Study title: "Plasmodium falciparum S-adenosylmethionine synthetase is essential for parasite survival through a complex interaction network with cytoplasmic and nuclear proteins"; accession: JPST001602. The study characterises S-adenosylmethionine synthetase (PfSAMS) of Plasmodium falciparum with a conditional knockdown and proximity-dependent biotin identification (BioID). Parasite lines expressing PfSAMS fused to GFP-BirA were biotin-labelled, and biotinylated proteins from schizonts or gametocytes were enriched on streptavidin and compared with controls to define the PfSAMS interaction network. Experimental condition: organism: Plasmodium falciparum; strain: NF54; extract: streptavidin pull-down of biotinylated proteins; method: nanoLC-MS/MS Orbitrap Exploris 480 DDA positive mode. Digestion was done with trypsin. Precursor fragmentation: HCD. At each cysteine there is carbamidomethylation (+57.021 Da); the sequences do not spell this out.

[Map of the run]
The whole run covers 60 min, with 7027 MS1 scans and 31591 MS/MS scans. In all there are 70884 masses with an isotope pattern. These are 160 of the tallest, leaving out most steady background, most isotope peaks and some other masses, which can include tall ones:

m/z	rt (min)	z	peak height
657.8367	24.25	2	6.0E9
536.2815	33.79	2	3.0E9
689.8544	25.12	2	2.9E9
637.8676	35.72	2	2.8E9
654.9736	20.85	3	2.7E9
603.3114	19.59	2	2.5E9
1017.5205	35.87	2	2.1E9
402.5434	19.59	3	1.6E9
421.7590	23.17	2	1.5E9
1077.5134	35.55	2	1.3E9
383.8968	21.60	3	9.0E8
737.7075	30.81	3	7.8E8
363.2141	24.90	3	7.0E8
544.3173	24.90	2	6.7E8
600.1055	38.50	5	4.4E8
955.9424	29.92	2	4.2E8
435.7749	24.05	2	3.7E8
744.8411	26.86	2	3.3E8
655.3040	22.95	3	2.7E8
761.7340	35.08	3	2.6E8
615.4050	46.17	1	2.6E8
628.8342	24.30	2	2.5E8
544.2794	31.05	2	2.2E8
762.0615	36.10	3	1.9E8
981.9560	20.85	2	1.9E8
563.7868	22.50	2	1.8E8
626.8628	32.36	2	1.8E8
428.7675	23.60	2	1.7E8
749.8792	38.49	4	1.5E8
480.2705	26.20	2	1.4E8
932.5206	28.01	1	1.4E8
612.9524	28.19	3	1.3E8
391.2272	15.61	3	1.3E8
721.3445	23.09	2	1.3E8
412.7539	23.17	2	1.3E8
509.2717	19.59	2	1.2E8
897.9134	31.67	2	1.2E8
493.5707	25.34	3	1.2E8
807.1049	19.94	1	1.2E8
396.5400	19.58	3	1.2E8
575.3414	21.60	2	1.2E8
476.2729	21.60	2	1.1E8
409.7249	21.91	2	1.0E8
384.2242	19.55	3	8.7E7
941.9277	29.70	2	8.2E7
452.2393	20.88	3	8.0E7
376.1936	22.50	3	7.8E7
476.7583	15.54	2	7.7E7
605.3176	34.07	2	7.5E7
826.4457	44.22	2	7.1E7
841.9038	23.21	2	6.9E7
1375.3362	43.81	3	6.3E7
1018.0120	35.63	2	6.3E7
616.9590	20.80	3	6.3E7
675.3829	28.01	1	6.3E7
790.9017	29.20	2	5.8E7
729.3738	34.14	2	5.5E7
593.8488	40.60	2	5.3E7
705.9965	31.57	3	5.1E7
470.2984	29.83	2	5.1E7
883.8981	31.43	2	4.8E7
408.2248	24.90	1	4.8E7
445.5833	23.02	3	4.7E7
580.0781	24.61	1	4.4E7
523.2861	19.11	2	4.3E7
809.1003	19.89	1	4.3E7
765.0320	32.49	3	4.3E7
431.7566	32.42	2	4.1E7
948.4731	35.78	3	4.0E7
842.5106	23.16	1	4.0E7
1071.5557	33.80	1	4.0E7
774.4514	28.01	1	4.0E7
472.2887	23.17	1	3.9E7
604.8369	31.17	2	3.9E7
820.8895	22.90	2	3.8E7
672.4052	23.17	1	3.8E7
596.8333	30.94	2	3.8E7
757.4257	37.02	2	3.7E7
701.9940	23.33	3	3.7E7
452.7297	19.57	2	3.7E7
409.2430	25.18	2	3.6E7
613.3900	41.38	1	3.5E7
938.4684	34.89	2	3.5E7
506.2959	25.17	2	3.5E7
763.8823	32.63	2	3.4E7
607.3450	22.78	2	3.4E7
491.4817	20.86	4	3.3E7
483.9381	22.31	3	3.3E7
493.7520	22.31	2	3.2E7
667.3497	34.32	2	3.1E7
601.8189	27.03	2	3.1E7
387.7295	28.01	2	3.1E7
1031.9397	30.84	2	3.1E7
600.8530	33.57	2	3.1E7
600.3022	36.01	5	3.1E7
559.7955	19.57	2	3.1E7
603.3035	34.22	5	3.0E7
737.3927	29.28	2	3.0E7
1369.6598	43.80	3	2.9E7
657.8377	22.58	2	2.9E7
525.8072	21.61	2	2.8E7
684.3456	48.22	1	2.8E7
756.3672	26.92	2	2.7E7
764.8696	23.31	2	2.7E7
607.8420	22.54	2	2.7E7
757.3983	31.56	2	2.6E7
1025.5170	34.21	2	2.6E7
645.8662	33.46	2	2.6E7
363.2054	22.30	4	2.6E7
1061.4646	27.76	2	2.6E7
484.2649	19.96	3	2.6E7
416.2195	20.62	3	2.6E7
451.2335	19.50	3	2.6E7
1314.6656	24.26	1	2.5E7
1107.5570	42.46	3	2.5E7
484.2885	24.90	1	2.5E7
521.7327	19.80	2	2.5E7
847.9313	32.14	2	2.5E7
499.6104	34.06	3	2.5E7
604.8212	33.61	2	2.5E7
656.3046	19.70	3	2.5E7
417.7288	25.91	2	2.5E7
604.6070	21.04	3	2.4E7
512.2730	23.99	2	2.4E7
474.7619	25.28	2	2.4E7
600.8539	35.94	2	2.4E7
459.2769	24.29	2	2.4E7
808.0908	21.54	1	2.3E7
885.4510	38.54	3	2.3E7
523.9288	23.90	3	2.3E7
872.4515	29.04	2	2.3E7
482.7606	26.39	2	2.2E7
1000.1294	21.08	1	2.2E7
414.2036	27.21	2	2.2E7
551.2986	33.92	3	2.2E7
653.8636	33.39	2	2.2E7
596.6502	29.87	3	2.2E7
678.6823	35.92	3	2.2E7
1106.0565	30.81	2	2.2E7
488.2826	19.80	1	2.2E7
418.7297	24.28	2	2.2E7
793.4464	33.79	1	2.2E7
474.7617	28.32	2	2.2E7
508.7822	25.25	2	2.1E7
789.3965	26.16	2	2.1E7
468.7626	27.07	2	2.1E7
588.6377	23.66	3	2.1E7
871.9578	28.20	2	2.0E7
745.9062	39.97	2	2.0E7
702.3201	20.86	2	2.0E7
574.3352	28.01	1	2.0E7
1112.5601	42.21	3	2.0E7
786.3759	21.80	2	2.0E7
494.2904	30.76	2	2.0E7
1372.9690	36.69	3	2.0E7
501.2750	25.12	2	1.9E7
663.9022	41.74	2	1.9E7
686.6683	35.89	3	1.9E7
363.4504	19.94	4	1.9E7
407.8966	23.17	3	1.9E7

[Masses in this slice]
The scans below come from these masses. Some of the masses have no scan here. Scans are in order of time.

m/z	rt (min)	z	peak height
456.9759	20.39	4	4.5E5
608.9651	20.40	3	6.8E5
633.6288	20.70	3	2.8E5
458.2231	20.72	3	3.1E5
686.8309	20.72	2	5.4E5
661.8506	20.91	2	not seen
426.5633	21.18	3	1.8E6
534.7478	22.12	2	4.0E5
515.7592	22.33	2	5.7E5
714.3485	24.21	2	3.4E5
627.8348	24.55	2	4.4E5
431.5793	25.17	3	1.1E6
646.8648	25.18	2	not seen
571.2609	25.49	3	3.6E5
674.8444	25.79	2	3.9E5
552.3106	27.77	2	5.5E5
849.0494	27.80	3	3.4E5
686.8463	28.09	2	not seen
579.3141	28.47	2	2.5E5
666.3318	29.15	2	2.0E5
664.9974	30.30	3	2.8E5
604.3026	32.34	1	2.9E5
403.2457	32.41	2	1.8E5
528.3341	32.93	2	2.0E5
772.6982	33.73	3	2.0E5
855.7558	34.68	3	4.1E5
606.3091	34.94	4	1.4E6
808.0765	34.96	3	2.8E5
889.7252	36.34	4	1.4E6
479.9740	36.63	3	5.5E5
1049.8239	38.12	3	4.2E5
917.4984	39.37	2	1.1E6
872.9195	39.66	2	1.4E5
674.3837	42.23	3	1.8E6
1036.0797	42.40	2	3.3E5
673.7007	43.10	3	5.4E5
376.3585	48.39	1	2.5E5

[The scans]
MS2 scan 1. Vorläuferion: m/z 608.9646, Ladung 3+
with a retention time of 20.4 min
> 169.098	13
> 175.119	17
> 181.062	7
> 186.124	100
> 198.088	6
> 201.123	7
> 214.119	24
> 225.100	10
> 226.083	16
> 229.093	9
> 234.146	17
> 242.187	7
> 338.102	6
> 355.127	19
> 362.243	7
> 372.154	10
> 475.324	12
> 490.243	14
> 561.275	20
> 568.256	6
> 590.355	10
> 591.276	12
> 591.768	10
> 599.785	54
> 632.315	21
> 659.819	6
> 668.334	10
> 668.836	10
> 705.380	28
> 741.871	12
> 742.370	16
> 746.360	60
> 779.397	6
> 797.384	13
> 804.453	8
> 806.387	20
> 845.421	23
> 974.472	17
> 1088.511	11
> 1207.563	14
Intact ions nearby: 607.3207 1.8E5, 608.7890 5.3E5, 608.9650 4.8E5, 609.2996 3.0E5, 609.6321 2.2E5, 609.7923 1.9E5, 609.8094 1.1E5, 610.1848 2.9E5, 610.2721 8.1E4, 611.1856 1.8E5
Peptide: NVEFKCENVDDLKSK
ID confidence: almost certain
Annotated peaks: 234.146 -> y(2), 362.243 -> y(3), 475.324 -> y(4), 590.355 -> y(5), 705.380 -> y(6), 804.453 -> y(7), 1207.563 -> y(10), 668.334 -> y(11) 2+, 741.871 -> y(12) 2+, 806.387 -> y(13) 2+, 214.119 -> b(2), 659.819 -> y(11)-NH3 2+, 797.384 -> y(13)-H2O 2+, 186.124 -> a(2), 242.187 -> LK internal, 668.836 -> y(11) 2+ M+1, 742.370 -> y(12) 2+ M+1
Likely interfering peptide: QNEVNAAWER [z=2] - 175.119 -> y(1), 372.154 -> b(3), 490.243 -> y(3), 632.315 -> y(5), 746.360 -> y(6), 974.472 -> y(8), 1088.511 -> y(9)

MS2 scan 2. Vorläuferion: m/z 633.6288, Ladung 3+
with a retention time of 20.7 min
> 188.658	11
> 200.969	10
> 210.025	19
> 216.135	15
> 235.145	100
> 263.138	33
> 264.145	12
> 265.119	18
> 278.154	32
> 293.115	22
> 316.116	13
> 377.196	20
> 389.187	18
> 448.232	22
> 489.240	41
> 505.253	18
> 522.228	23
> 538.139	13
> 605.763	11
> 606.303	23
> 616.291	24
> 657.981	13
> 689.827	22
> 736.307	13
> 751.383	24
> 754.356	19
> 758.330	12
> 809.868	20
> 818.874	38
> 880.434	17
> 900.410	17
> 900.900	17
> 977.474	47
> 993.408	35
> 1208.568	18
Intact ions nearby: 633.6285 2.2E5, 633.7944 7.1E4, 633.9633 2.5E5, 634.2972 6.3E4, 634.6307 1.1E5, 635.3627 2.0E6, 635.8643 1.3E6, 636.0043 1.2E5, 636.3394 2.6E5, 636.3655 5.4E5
Peptide: VYEEGLSKEQDVDEMK
ID confidence: almost certain
Annotated peaks: 278.154 -> y(2), 522.228 -> y(4), 736.307 -> y(6), 993.408 -> y(8), 1208.568 -> y(10), 689.827 -> y(12) 2+, 754.356 -> y(13) 2+, 818.874 -> y(14) 2+, 900.410 -> y(15) 2+, 263.138 -> b(2), 389.187 -> y(3)-H2O, 809.868 -> y(14)-H2O 2+, 235.145 -> a(2), 216.135 -> SK internal, 265.119 -> YE-CO internal, 293.115 -> YE internal, 316.116 -> EEG internal

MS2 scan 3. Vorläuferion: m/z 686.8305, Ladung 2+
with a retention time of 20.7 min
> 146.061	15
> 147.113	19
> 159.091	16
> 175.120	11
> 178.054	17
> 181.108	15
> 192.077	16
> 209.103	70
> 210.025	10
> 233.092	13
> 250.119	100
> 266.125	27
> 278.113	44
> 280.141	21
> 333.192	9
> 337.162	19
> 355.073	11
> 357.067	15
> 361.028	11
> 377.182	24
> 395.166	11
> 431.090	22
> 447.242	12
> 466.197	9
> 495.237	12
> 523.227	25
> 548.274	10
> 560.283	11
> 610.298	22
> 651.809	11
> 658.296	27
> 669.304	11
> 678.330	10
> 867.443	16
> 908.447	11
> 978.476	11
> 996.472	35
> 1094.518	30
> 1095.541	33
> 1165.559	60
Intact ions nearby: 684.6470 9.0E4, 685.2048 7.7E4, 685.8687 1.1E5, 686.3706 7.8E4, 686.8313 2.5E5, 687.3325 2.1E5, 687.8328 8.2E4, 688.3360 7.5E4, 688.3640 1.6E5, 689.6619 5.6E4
Peptide: NYVEEKYNWK
ID confidence: almost certain
Annotated peaks: 147.113 -> y(1), 333.192 -> y(2), 447.242 -> y(3), 610.298 -> y(4), 867.443 -> y(6), 996.472 -> y(7), 1095.541 -> y(8), 548.274 -> y(8) 2+, 278.113 -> b(2), 377.182 -> b(3), 978.476 -> y(7)-H2O, 250.119 -> a(2), 678.330 -> precursor-NH3 2+, 159.091 -> immonium W

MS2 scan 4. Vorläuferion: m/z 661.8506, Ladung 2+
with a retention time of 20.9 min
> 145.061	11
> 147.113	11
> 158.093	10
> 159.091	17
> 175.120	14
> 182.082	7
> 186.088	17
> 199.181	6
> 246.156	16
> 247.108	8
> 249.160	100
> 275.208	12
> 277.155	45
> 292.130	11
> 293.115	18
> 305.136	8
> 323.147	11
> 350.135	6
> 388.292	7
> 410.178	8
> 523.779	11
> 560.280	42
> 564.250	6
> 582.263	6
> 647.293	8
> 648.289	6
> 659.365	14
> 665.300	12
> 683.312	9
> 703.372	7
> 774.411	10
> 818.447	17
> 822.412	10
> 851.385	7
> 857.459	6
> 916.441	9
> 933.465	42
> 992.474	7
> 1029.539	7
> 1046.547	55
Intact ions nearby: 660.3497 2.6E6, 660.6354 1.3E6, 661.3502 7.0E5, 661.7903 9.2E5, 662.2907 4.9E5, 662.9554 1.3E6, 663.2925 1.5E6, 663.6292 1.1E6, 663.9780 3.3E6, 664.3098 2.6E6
Peptide: YLLDNSNDIKK
ID confidence: almost certain
Annotated peaks: 147.113 -> y(1), 275.208 -> y(2), 388.292 -> y(3), 933.465 -> y(8), 1046.547 -> y(9), 523.779 -> y(9) 2+, 277.155 -> b(2), 916.441 -> y(8)-NH3, 249.160 -> a(2)

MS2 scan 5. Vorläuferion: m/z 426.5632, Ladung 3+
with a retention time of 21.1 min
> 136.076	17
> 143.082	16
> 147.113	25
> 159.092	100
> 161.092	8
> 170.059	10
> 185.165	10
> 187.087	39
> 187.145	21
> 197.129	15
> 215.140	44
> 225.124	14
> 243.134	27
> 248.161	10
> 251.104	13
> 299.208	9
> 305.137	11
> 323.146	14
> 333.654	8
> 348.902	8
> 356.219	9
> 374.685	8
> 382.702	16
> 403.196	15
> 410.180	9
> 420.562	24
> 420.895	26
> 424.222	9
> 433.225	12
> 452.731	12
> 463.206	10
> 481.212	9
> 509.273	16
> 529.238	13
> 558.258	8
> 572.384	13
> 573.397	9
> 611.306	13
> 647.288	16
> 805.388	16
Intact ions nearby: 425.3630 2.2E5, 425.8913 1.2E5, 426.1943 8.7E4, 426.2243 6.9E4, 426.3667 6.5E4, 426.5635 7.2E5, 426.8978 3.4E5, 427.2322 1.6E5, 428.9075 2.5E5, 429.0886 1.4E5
Peptide: not identified

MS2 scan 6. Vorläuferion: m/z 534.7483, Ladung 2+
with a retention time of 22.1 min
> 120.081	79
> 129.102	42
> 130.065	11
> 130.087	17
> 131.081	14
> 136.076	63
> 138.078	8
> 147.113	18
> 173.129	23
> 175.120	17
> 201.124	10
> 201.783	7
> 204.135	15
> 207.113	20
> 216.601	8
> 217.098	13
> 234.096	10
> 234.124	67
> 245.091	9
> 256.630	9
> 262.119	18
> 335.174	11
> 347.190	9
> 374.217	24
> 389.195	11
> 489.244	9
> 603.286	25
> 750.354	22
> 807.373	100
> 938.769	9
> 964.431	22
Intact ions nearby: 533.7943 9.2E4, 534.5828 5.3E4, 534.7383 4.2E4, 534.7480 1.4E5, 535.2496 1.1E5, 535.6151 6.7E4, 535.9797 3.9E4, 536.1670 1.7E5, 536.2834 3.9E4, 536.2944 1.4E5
Peptide: NFGFNDAQR
ID confidence: almost certain
Annotated peaks: 175.120 -> y(1), 374.217 -> y(3), 489.244 -> y(4), 603.286 -> y(5), 750.354 -> y(6), 807.373 -> y(7), 262.119 -> b(2), 245.091 -> b(2)-NH3, 234.124 -> a(2), 120.081 -> immonium F

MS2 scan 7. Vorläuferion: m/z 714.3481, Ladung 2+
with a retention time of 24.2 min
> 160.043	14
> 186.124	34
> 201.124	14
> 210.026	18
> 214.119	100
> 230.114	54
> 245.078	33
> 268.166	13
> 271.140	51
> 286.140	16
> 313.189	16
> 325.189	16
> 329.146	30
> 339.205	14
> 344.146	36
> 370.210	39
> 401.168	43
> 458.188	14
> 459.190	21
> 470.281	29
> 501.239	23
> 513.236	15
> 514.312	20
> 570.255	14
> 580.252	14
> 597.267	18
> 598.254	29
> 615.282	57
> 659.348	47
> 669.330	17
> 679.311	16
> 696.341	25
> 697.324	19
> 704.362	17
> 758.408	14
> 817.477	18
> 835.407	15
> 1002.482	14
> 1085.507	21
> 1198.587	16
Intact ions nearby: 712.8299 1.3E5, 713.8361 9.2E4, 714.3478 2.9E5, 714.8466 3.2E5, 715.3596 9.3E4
Peptide: TQLSYMGGDINTK
ID confidence: highly likely
Annotated peaks: 704.362 -> y(7), 835.407 -> y(8), 1085.507 -> y(10), 1198.587 -> y(11), 230.114 -> b(2), 325.189 -> b(3)-H2O

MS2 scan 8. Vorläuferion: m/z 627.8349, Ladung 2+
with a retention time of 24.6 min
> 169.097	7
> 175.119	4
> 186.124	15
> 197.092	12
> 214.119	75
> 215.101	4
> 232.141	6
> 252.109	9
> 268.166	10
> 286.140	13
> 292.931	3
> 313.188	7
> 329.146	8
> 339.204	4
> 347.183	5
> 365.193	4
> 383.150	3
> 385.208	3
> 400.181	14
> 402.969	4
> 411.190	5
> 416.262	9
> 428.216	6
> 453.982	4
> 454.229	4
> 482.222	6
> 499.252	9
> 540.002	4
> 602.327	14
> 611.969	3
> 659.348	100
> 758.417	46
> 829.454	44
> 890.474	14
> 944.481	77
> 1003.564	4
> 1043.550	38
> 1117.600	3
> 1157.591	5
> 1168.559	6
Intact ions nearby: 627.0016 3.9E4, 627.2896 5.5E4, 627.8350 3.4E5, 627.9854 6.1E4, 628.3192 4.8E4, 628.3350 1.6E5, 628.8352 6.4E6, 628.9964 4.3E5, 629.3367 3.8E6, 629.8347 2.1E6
Peptide: HNIPIEFQTR
ID confidence: highly likely
Annotated peaks: 175.119 -> y(1), 890.474 -> y(7), 1003.564 -> y(8), 1117.600 -> y(9), 252.109 -> b(2), 365.193 -> b(3), 347.183 -> b(3)-H2O
Likely interfering peptide: VNVDAVGGEALGR [z=2] - 214.119 -> b(2), 232.141 -> y(2), 313.188 -> b(3), 416.262 -> y(4), 428.216 -> b(4), 499.252 -> b(5), 602.327 -> y(6), 659.348 -> y(7), 758.417 -> y(8), 829.454 -> y(9), 944.481 -> y(10), 1043.550 -> y(11), 1157.591 -> y(12)

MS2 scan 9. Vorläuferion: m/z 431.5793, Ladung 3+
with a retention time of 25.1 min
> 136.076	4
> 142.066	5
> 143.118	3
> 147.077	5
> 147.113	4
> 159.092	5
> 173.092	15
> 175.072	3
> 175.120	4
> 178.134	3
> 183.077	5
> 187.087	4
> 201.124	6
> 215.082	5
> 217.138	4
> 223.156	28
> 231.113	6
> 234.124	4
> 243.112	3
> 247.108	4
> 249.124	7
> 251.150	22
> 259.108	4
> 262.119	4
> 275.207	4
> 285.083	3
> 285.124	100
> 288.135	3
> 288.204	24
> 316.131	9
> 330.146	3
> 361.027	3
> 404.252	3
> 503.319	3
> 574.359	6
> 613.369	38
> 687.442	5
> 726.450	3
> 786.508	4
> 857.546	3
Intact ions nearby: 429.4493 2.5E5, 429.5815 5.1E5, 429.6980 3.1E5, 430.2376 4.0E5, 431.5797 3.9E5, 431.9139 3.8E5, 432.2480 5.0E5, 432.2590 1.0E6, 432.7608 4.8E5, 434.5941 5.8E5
Peptide: SSNFAVLAVEKK
ID confidence: highly likely
Annotated peaks: 147.113 -> y(1), 275.207 -> y(2), 404.252 -> y(3), 503.319 -> y(4), 574.359 -> y(5), 687.442 -> y(6), 786.508 -> y(7), 857.546 -> y(8), 175.072 -> b(2), 147.077 -> a(2)

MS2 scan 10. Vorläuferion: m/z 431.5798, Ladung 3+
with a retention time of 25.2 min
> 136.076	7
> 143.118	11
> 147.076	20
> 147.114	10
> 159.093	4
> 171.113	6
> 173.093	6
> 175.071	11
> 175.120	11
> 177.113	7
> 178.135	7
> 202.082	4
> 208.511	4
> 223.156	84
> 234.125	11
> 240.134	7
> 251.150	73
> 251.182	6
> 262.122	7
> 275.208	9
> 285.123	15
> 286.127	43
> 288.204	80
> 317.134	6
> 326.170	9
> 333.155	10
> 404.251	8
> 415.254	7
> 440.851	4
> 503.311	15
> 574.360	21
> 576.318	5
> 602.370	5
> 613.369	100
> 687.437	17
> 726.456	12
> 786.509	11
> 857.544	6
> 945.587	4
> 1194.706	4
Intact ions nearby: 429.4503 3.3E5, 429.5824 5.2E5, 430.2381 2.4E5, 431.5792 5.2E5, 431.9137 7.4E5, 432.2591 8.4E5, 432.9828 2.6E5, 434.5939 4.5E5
The same precursor as scan 9 and at about the same time. The peaks in common include that scan's y(1), y(2), y(3), y(4), y(5), y(6), y(7) and y(8).
Peptide: SSNFAVLAVEKK
ID confidence: almost certain
Annotated peaks: 147.114 -> y(1), 275.208 -> y(2), 404.251 -> y(3), 503.311 -> y(4), 574.360 -> y(5), 687.437 -> y(6), 786.509 -> y(7), 857.544 -> y(8), 175.071 -> b(2), 147.076 -> a(2)

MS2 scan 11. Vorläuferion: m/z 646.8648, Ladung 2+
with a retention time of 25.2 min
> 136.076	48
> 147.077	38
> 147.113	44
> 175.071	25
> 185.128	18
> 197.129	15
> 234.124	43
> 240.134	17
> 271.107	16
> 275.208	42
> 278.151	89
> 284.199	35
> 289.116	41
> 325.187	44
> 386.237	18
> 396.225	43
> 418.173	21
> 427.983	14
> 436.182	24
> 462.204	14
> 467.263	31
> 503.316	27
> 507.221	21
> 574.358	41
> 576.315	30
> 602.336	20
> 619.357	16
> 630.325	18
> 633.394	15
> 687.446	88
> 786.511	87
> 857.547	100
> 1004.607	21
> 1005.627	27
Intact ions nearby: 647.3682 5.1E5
Same neutral mass as scan 9, in a different charge state and at about the same time. Recurring here: that scan's b(2), y(1), y(2), y(4), y(5), y(6), y(7) and y(8).
Peptide: SSNFAVLAVEKK
ID confidence: almost certain
Annotated peaks: 147.113 -> y(1), 275.208 -> y(2), 503.316 -> y(4), 574.358 -> y(5), 687.446 -> y(6), 786.511 -> y(7), 857.547 -> y(8), 1004.607 -> y(9), 175.071 -> b(2), 289.116 -> b(3), 436.182 -> b(4), 507.221 -> b(5), 386.237 -> y(3)-H2O, 271.107 -> b(3)-H2O, 418.173 -> b(4)-H2O, 147.077 -> a(2), 185.128 -> LA internal, 284.199 -> AVL internal

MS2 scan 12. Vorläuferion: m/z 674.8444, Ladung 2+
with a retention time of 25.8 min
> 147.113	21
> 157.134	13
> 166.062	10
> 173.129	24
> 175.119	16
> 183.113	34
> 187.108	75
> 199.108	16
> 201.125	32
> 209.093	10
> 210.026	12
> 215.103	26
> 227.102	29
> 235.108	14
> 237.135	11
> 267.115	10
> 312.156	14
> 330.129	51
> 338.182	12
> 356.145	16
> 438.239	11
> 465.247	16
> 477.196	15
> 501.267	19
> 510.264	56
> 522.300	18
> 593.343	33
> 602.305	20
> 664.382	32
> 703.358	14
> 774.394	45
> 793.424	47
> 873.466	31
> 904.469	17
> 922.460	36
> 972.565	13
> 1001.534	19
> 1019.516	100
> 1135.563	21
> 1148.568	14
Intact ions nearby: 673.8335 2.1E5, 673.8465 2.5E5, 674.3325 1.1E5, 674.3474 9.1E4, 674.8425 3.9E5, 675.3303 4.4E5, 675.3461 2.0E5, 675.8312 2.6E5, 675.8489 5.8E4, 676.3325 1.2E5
Peptide: LSEPEEAAALYR
ID confidence: almost certain
Annotated peaks: 175.119 -> y(1), 338.182 -> y(2), 522.300 -> y(4), 593.343 -> y(5), 664.382 -> y(6), 793.424 -> y(7), 922.460 -> y(8), 1019.516 -> y(9), 510.264 -> y(9) 2+, 1148.568 -> y(10), 201.125 -> b(2), 904.469 -> y(8)-H2O, 183.113 -> b(2)-H2O, 312.156 -> b(3)-H2O, 173.129 -> a(2), 199.108 -> EP-CO internal, 209.093 -> EP-H2O internal, 227.102 -> EP internal, 330.129 -> EEA internal, 356.145 -> EPE internal

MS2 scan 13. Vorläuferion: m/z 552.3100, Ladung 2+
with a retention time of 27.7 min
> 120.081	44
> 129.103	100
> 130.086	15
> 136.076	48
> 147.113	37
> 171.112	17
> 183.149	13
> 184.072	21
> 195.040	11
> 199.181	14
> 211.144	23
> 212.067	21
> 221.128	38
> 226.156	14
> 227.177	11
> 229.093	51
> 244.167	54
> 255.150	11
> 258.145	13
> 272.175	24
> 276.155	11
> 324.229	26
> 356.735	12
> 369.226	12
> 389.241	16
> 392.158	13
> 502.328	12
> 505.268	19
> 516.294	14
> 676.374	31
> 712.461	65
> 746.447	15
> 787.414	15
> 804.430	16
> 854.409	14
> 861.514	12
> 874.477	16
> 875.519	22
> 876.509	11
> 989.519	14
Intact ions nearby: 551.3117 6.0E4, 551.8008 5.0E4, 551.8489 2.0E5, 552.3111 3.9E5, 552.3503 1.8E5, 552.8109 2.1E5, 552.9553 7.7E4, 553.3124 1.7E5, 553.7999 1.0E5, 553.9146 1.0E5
Peptide: NNYPIILEK
ID confidence: almost certain
Annotated peaks: 147.113 -> y(1), 276.155 -> y(2), 389.241 -> y(3), 502.328 -> y(4), 712.461 -> y(6), 356.735 -> y(6) 2+, 875.519 -> y(7), 229.093 -> b(2), 392.158 -> b(3), 129.103 -> y(1)-H2O, 130.086 -> y(1)-NH3, 258.145 -> y(2)-H2O, 212.067 -> b(2)-NH3, 324.229 -> PII internal, 136.076 -> immonium Y

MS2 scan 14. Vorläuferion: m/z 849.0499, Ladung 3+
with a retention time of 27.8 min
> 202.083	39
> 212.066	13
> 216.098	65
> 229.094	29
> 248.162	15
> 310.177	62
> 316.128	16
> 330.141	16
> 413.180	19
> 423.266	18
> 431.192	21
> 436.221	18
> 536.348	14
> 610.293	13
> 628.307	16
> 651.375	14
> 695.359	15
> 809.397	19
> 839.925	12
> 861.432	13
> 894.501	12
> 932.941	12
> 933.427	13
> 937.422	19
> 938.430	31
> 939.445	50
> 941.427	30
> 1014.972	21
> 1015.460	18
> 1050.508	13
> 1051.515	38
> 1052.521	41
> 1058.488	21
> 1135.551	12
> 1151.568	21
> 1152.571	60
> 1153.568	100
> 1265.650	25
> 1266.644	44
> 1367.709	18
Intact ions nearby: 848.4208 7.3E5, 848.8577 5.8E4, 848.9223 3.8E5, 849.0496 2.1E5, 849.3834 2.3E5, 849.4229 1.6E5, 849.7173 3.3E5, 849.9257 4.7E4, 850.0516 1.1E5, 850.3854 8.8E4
Peptide: NSNNSFCNNEENNLKDDLLYK
ID confidence: almost certain
Annotated peaks: 310.177 -> y(2), 423.266 -> y(3), 536.348 -> y(4), 651.375 -> y(5), 894.501 -> y(7), 861.432 -> y(14) 2+, 941.427 -> y(15) 2+, 1014.972 -> y(16) 2+, 1058.488 -> y(17) 2+, 202.083 -> b(2), 316.128 -> b(3), 932.941 -> y(15)-NH3 2+

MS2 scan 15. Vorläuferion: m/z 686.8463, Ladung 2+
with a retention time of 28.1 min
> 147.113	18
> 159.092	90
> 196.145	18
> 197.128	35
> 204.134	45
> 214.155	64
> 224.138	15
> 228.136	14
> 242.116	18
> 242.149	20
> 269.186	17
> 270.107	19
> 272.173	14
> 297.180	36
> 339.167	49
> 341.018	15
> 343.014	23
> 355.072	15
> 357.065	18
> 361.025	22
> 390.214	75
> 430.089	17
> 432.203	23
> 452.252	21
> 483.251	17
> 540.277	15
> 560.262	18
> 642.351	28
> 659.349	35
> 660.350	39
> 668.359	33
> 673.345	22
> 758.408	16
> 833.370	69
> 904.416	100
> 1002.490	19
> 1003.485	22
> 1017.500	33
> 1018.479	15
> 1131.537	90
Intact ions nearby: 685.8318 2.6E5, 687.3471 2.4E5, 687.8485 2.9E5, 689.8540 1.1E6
Peptide: QINLACLQCPR
ID confidence: almost certain
Annotated peaks: 272.173 -> y(2), 432.203 -> y(3), 560.262 -> y(4), 673.345 -> y(5), 833.370 -> y(6), 904.416 -> y(7), 1017.500 -> y(8), 1131.537 -> y(9), 242.149 -> b(2), 224.138 -> b(2)-H2O, 339.167 -> b(3)-NH3, 452.252 -> b(4)-NH3, 214.155 -> a(2), 228.136 -> IN internal

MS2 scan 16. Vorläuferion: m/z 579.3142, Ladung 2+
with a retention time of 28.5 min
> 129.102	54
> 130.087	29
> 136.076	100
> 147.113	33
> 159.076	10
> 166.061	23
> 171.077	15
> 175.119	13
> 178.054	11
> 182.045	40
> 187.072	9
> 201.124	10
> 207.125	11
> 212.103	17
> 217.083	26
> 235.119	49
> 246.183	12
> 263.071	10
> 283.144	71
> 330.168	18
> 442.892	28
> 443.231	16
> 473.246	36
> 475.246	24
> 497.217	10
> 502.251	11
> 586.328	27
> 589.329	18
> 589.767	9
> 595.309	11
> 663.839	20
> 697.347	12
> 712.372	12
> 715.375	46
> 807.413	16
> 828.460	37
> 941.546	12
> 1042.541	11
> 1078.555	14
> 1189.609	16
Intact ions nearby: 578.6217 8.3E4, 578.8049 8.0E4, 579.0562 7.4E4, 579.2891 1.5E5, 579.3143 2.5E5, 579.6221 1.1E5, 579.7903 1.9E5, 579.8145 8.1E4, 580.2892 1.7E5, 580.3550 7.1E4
Peptide: TDILEIPNSR
ID confidence: almost certain
Annotated peaks: 175.119 -> y(1), 473.246 -> y(4), 586.328 -> y(5), 715.375 -> y(6), 828.460 -> y(7), 941.546 -> y(8), 217.083 -> b(2), 330.168 -> b(3)

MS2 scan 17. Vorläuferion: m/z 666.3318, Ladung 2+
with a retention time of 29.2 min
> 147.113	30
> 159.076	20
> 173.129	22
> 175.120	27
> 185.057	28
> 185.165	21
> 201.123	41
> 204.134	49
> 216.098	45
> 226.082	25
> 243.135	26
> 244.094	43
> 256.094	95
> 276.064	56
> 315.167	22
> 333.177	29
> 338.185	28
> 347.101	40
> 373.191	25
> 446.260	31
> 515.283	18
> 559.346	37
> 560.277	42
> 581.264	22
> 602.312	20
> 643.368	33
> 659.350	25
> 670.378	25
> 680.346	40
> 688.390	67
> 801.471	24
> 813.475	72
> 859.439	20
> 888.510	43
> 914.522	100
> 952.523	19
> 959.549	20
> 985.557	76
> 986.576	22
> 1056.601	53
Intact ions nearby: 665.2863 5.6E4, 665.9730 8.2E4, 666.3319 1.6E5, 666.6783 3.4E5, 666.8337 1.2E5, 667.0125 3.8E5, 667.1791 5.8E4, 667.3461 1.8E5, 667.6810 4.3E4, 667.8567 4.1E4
Peptide: DCAATGLFAHIR
ID confidence: almost certain
Annotated peaks: 175.120 -> y(1), 643.368 -> y(5), 813.475 -> y(7), 914.522 -> y(8), 985.557 -> y(9), 1056.601 -> y(10), 276.064 -> b(2), 347.101 -> b(3)
Likely interfering peptide: NEISHVSTGGGASLELLEGK [z=3] - 147.113 -> y(1), 204.134 -> y(2), 244.094 -> b(2), 333.177 -> y(3), 446.260 -> y(4), 559.346 -> y(5), 581.264 -> b(5), 688.390 -> y(6), 801.471 -> y(7), 888.510 -> y(8)

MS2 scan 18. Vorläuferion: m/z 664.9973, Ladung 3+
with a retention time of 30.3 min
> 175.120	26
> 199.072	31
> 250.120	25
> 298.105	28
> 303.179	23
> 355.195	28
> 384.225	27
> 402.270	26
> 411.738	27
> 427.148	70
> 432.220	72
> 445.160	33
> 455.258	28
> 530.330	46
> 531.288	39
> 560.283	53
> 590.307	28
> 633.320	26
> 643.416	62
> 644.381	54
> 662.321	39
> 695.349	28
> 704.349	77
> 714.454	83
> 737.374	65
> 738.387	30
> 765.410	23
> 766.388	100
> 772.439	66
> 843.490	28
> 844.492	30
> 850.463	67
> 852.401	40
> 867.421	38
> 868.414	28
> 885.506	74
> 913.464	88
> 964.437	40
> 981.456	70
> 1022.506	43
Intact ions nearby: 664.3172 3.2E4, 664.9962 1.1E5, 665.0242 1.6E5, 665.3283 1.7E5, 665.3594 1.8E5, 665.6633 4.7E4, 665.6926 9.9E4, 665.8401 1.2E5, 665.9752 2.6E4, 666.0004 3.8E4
Peptide: VQSHATAAFVNYAEELDK
ID confidence: highly likely
Annotated peaks: 633.320 -> y(5), 704.349 -> y(6), 867.421 -> y(7), 981.456 -> y(8), 695.349 -> b(7), 766.388 -> b(8), 913.464 -> b(9), 964.437 -> y(8)-NH3
Likely interfering peptide: AVGPHQFLGDQEAIQAAIK [z=3] - 402.270 -> y(4), 530.330 -> y(5), 590.307 -> b(6), 643.416 -> y(6), 714.454 -> y(7), 737.374 -> b(7), 850.463 -> b(8), 1022.506 -> b(10)

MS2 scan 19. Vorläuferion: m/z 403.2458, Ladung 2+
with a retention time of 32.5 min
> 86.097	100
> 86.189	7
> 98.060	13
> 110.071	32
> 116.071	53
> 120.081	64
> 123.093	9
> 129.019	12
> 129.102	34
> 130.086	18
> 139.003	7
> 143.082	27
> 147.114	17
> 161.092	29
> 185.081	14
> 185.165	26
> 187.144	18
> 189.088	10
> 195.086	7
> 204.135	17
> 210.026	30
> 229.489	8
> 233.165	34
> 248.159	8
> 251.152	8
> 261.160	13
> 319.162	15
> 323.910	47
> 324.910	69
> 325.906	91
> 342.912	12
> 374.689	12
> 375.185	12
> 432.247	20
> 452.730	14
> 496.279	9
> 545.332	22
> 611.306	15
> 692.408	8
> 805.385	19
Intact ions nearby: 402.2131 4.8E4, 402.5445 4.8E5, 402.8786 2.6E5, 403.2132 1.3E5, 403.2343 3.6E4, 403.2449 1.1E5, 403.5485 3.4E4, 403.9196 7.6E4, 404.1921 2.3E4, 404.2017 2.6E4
Peptide: FLLEVGK
ID confidence: about even
Annotated peaks: 147.114 -> y(1), 204.135 -> y(2), 432.247 -> y(4), 545.332 -> y(5), 261.160 -> b(2), 129.102 -> y(1)-H2O, 130.086 -> y(1)-NH3, 233.165 -> a(2), 86.097 -> immonium L/I, 120.081 -> immonium F

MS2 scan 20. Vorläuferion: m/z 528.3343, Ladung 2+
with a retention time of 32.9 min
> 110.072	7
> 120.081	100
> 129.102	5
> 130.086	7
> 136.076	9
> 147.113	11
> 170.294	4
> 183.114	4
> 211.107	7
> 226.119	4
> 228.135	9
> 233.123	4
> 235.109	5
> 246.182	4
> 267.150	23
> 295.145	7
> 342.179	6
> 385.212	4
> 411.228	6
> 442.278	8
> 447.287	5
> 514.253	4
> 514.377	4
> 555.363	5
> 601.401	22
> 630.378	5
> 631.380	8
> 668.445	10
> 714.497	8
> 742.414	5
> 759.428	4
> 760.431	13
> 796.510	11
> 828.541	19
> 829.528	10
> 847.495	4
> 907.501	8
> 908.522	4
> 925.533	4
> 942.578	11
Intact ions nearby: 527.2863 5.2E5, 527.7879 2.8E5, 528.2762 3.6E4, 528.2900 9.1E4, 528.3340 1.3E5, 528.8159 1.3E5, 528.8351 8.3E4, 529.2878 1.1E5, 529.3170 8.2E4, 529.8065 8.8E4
Peptide: INNLSLIIR
ID confidence: almost certain
Annotated peaks: 514.377 -> y(4), 601.401 -> y(5), 714.497 -> y(6), 828.541 -> y(7), 942.578 -> y(8), 228.135 -> b(2), 342.179 -> b(3), 925.533 -> y(8)-NH3, 211.107 -> b(2)-NH3

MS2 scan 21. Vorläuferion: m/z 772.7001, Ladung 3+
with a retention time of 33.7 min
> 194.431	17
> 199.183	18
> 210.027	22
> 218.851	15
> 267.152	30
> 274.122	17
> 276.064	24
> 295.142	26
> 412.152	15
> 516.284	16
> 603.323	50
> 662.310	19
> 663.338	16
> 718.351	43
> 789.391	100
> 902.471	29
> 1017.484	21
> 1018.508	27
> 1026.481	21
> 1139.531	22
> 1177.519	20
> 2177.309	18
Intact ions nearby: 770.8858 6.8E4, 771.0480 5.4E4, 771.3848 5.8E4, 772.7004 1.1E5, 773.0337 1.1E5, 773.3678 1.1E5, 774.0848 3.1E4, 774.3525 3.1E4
Peptide: FFSNKCEILCDIADSNLGGR
ID confidence: highly likely
Annotated peaks: 516.284 -> y(5), 603.323 -> y(6), 718.351 -> y(7), 789.391 -> y(8), 902.471 -> y(9), 1017.484 -> y(10), 1177.519 -> y(11), 295.142 -> b(2), 1026.481 -> b(8), 267.152 -> a(2), 274.122 -> LC internal, 276.064 -> CD internal

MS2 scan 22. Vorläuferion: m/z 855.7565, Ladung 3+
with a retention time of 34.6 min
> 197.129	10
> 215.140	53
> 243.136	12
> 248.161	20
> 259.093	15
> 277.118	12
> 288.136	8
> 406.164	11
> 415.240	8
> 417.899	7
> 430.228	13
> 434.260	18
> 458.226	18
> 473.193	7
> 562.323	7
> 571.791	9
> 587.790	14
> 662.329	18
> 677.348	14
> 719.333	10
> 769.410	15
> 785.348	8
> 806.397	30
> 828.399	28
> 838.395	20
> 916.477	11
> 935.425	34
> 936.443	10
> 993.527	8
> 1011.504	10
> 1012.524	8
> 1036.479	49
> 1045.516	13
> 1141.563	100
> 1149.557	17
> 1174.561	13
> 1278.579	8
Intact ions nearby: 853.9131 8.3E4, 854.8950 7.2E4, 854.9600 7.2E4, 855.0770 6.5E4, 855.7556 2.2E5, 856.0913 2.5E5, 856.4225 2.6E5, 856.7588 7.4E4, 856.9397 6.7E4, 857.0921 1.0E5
Peptide: ELPVKEESVFEELTEEDQSVTK
ID confidence: highly likely
Annotated peaks: 248.161 -> y(2), 434.260 -> y(4), 562.323 -> y(5), 677.348 -> y(6), 806.397 -> y(7), 935.425 -> y(8), 1036.479 -> y(9), 1149.557 -> y(10), 243.136 -> b(2), 993.527 -> b(9)-H2O, 1141.563 -> b(10)-NH3, 936.443 -> b(16)-NH3 2+, 215.140 -> a(2), 197.129 -> PV internal, 259.093 -> EE internal, 277.118 -> FE internal, 406.164 -> FEE internal

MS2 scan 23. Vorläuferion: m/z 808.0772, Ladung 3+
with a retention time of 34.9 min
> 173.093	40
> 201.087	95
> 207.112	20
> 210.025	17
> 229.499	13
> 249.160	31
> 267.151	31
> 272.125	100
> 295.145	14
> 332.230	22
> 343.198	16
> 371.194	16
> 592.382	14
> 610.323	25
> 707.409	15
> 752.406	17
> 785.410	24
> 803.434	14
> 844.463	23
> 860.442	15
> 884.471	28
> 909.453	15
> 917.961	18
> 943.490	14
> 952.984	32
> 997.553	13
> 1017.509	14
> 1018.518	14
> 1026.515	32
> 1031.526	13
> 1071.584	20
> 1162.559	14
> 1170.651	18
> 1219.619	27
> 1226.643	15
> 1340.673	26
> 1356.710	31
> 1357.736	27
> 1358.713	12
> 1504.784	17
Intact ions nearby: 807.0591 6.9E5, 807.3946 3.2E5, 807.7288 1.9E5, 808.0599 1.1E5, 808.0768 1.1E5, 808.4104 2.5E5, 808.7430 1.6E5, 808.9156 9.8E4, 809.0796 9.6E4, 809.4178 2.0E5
Peptide: AEAVFADNTFGEVNLHDFIGKK
ID confidence: almost certain
Annotated peaks: 332.230 -> y(3), 592.382 -> y(5), 707.409 -> y(6), 844.463 -> y(7), 1071.584 -> y(9), 1170.651 -> y(10), 1356.710 -> y(12), 752.406 -> y(13) 2+, 952.984 -> y(17) 2+, 1026.515 -> y(18) 2+, 201.087 -> b(2), 272.125 -> b(3), 371.194 -> b(4), 1017.509 -> y(18)-H2O 2+, 173.093 -> a(2), 343.198 -> a(4)

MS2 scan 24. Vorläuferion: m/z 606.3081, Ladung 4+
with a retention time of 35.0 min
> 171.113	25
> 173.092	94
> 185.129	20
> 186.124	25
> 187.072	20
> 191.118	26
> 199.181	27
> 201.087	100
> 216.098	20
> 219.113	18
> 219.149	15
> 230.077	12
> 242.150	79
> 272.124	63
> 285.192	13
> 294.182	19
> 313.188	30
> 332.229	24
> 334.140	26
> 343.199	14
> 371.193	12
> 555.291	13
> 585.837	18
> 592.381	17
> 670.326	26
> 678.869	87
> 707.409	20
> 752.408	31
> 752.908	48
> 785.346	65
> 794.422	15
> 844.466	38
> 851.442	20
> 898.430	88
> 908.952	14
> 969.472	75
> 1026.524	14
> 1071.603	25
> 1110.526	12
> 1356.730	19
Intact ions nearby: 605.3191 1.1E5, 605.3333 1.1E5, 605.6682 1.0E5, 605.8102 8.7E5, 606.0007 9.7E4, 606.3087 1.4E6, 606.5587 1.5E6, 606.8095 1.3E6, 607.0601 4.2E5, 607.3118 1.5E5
Same neutral mass as scan 23, in a different charge state and at about the same time. Recurring here: that scan's y(3), y(5), y(6), y(7), y(9), y(12), y(13) 2+ and y(18) 2+.
Peptide: AEAVFADNTFGEVNLHDFIGKK
ID confidence: almost certain
Annotated peaks: 332.229 -> y(3), 592.381 -> y(5), 707.409 -> y(6), 844.466 -> y(7), 1071.603 -> y(9), 585.837 -> y(10) 2+, 1356.730 -> y(12), 678.869 -> y(12) 2+, 752.408 -> y(13) 2+, 1026.524 -> y(18) 2+, 201.087 -> b(2), 272.124 -> b(3), 371.193 -> b(4), 851.442 -> y(15)-NH3 2+, 908.952 -> y(16)-NH3 2+, 173.092 -> a(2), 343.199 -> a(4), 171.113 -> AV internal, 186.124 -> GK internal, 187.072 -> AD internal, 191.118 -> FA-CO internal, 216.098 -> NT internal, 219.113 -> FA internal, 230.077 -> DN internal, 334.140 -> FAD internal, 752.908 -> y(13) 2+ M+1

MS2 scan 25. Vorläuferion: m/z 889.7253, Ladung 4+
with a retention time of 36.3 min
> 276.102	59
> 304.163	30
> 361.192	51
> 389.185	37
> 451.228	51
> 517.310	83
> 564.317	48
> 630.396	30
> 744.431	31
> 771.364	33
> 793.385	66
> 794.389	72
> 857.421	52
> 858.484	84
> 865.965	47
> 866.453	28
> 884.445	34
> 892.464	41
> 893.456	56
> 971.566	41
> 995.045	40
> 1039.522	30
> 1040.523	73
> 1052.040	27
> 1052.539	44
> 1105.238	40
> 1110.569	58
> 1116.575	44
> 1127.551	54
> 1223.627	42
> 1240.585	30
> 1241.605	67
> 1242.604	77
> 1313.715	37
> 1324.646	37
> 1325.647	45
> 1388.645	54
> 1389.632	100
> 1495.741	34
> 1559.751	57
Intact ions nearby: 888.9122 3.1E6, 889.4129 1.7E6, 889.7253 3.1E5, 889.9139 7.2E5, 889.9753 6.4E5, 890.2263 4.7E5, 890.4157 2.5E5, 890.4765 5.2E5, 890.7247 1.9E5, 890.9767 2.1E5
Peptide: IIPDKTNNTLTIEDSGIGMTKNDLINNLGTIAR
ID confidence: highly likely
Annotated peaks: 517.310 -> y(5), 630.396 -> y(6), 744.431 -> y(7), 858.484 -> y(8), 971.566 -> y(9), 1313.715 -> y(12), 865.965 -> y(16) 2+, 1052.040 -> y(20) 2+, 1116.575 -> y(21) 2+, 1223.627 -> y(23) 2+, 1110.569 -> y(31) 3+, 361.192 -> MTK internal, 1052.539 -> y(20) 2+ M+1

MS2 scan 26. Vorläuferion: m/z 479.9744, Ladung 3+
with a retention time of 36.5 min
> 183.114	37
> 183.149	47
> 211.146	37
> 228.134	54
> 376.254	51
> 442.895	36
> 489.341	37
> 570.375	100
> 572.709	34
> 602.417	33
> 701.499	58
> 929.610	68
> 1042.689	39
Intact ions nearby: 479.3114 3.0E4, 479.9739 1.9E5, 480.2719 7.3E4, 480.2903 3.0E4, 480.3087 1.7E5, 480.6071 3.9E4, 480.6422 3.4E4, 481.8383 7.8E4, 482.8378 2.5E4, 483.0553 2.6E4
Peptide: INAPIDLVLLTKK
ID confidence: almost certain
Annotated peaks: 376.254 -> y(3), 489.341 -> y(4), 602.417 -> y(5), 701.499 -> y(6), 929.610 -> y(8), 1042.689 -> y(9), 570.375 -> y(10) 2+, 228.134 -> b(2), 183.149 -> PI-CO internal, 211.146 -> PI internal

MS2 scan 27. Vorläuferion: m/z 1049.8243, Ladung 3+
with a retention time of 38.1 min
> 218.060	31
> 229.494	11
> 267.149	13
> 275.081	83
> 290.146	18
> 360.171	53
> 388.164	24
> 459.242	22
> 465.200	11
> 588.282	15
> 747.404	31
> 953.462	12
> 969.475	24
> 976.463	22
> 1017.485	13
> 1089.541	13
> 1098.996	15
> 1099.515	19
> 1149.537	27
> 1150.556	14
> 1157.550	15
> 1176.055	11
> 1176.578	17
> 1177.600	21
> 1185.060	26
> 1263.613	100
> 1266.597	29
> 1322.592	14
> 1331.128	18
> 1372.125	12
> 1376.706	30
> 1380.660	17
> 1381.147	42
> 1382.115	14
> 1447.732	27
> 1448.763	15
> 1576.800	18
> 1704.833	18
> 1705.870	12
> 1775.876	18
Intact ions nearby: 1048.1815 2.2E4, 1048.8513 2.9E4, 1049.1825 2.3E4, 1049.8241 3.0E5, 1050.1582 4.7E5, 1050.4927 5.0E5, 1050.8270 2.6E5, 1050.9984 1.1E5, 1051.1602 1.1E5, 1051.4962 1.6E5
Peptide: GCGIVEYATYEEAQEAISSLNDSKLEDR
ID confidence: almost certain
Annotated peaks: 290.146 -> y(2), 747.404 -> y(6), 976.463 -> y(8), 1089.541 -> y(9), 1176.578 -> y(10), 1263.613 -> y(11), 1376.706 -> y(12), 1447.732 -> y(13), 1576.800 -> y(14), 1704.833 -> y(15), 1775.876 -> y(16), 1017.485 -> y(18) 2+, 1098.996 -> y(19) 2+, 1149.537 -> y(20) 2+, 1185.060 -> y(21) 2+, 1266.597 -> y(22) 2+, 1331.128 -> y(23) 2+, 1380.660 -> y(24) 2+, 218.060 -> b(2), 275.081 -> b(3), 388.164 -> b(4), 1176.055 -> y(21)-H2O 2+, 1322.592 -> y(23)-NH3 2+, 1372.125 -> y(24)-NH3 2+, 360.171 -> a(4), 465.200 -> EYAT internal

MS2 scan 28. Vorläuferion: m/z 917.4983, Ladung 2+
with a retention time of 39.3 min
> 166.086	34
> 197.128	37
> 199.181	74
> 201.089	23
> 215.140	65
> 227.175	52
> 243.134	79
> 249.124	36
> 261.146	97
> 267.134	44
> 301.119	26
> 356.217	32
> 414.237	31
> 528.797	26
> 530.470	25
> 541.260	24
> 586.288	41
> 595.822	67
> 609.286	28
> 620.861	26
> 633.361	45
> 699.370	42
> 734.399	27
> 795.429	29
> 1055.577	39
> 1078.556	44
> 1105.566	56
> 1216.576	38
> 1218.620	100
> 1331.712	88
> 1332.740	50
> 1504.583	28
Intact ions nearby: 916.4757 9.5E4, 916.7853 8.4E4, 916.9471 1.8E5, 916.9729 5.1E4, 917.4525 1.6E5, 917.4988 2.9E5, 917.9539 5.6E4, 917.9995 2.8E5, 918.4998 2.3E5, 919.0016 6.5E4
Peptide: ILTQNEIKDYLIEIE
ID confidence: highly likely
Annotated peaks: 261.146 -> y(2), 227.175 -> b(2), 699.370 -> b(6), 1055.577 -> b(9), 1218.620 -> b(10), 1331.712 -> b(11), 243.134 -> y(2)-H2O, 795.429 -> b(7)-NH3, 199.181 -> a(2), 197.128 -> LT-H2O internal, 215.140 -> LT internal, 356.217 -> LIE internal

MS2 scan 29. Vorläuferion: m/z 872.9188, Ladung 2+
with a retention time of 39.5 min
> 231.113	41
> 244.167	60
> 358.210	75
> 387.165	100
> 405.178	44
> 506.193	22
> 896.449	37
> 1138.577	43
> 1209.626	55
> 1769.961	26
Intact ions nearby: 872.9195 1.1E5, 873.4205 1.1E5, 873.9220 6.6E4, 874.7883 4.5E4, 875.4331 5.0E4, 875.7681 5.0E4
Peptide: EFQMAEIEYFVNPK
ID confidence: highly likely
Annotated peaks: 244.167 -> y(2), 358.210 -> y(3), 896.449 -> y(7), 1138.577 -> y(9), 1209.626 -> y(10), 405.178 -> b(3), 387.165 -> b(3)-H2O

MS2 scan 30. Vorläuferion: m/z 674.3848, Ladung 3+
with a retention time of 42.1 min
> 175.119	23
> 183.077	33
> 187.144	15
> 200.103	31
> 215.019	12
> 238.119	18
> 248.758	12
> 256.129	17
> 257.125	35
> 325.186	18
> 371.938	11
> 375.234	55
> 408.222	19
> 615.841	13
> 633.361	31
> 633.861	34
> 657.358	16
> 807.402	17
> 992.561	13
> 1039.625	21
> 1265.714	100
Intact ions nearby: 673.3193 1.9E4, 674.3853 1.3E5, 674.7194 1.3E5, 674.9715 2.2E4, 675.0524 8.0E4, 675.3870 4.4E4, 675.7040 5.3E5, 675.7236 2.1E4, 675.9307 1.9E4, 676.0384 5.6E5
Peptide: AQGIATTIPEDLYFLIKK
ID confidence: about even
Annotated peaks: 1039.625 -> y(8), 1265.714 -> y(10), 633.361 -> y(10) 2+, 200.103 -> b(2), 257.125 -> b(3), 183.077 -> b(2)-NH3, 633.861 -> y(10) 2+ M+1

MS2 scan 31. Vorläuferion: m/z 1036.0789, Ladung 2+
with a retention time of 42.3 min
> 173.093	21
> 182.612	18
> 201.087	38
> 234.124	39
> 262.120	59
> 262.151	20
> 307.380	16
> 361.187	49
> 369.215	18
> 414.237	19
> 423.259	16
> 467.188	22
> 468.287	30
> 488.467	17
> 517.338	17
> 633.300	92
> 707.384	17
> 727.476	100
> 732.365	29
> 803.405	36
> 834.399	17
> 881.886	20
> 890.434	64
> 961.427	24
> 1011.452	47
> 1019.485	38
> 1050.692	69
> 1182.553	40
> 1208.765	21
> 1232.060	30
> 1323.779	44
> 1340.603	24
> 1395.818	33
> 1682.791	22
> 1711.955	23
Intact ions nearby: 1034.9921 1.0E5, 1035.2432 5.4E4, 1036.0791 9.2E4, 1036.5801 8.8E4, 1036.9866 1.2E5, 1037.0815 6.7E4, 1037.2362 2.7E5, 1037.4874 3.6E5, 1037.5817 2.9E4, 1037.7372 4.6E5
Peptide: NFVSGTAADSAPIIPISAVLK
ID confidence: highly likely
Annotated peaks: 517.338 -> y(5), 727.476 -> y(7), 1050.692 -> y(10), 1208.765 -> y(12), 1323.779 -> y(13), 262.120 -> b(2), 361.187 -> b(3), 234.124 -> a(2), 369.215 -> SAPI internal, 468.287 -> PISAV internal

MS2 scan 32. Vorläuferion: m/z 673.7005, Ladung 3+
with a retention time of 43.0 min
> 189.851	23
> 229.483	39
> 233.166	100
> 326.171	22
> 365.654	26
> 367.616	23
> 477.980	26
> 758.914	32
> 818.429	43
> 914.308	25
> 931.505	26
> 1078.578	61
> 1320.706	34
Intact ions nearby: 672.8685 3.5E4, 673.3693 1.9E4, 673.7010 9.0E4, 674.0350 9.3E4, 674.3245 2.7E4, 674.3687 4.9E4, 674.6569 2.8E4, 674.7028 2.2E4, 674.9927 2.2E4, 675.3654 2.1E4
Peptide: FLQNPVEIFIDDEAKLK
ID confidence: highly likely
Annotated peaks: 818.429 -> y(7), 931.505 -> y(8), 1078.578 -> y(9), 1320.706 -> y(11), 758.914 -> y(13) 2+, 233.166 -> a(2), 326.171 -> PVE internal

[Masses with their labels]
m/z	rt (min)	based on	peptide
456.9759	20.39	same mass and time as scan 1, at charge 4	NVEFKCENVDDLKSK
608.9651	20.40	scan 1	NVEFKCENVDDLKSK
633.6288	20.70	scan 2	VYEEGLSKEQDVDEMK
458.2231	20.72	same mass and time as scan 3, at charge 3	NYVEEKYNWK
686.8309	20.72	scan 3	NYVEEKYNWK
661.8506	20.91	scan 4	YLLDNSNDIKK
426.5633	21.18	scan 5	unknown
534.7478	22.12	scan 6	NFGFNDAQR
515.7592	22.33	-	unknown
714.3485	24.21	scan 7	TQLSYMGGDINTK
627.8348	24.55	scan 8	HNIPIEFQTR
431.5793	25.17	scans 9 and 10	SSNFAVLAVEKK
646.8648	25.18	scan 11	SSNFAVLAVEKK
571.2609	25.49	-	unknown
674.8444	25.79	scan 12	LSEPEEAAALYR
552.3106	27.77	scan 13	NNYPIILEK
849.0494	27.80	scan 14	NSNNSFCNNEENNLKDDLLYK
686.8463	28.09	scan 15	QINLACLQCPR
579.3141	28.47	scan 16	TDILEIPNSR
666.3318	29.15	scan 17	DCAATGLFAHIR
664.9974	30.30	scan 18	VQSHATAAFVNYAEELDK
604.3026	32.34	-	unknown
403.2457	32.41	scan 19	FLLEVGK (uncertain)
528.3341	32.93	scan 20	INNLSLIIR
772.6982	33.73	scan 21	FFSNKCEILCDIADSNLGGR
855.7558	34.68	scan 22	ELPVKEESVFEELTEEDQSVTK
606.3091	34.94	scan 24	AEAVFADNTFGEVNLHDFIGKK
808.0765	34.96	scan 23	AEAVFADNTFGEVNLHDFIGKK
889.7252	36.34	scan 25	IIPDKTNNTLTIEDSGIGMTKNDLINNLGTIAR
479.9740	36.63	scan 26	INAPIDLVLLTKK
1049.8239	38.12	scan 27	GCGIVEYATYEEAQEAISSLNDSKLEDR
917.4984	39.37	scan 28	ILTQNEIKDYLIEIE
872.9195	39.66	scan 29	EFQMAEIEYFVNPK
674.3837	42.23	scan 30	AQGIATTIPEDLYFLIKK (uncertain)
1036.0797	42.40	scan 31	NFVSGTAADSAPIIPISAVLK
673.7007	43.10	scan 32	FLQNPVEIFIDDEAKLK
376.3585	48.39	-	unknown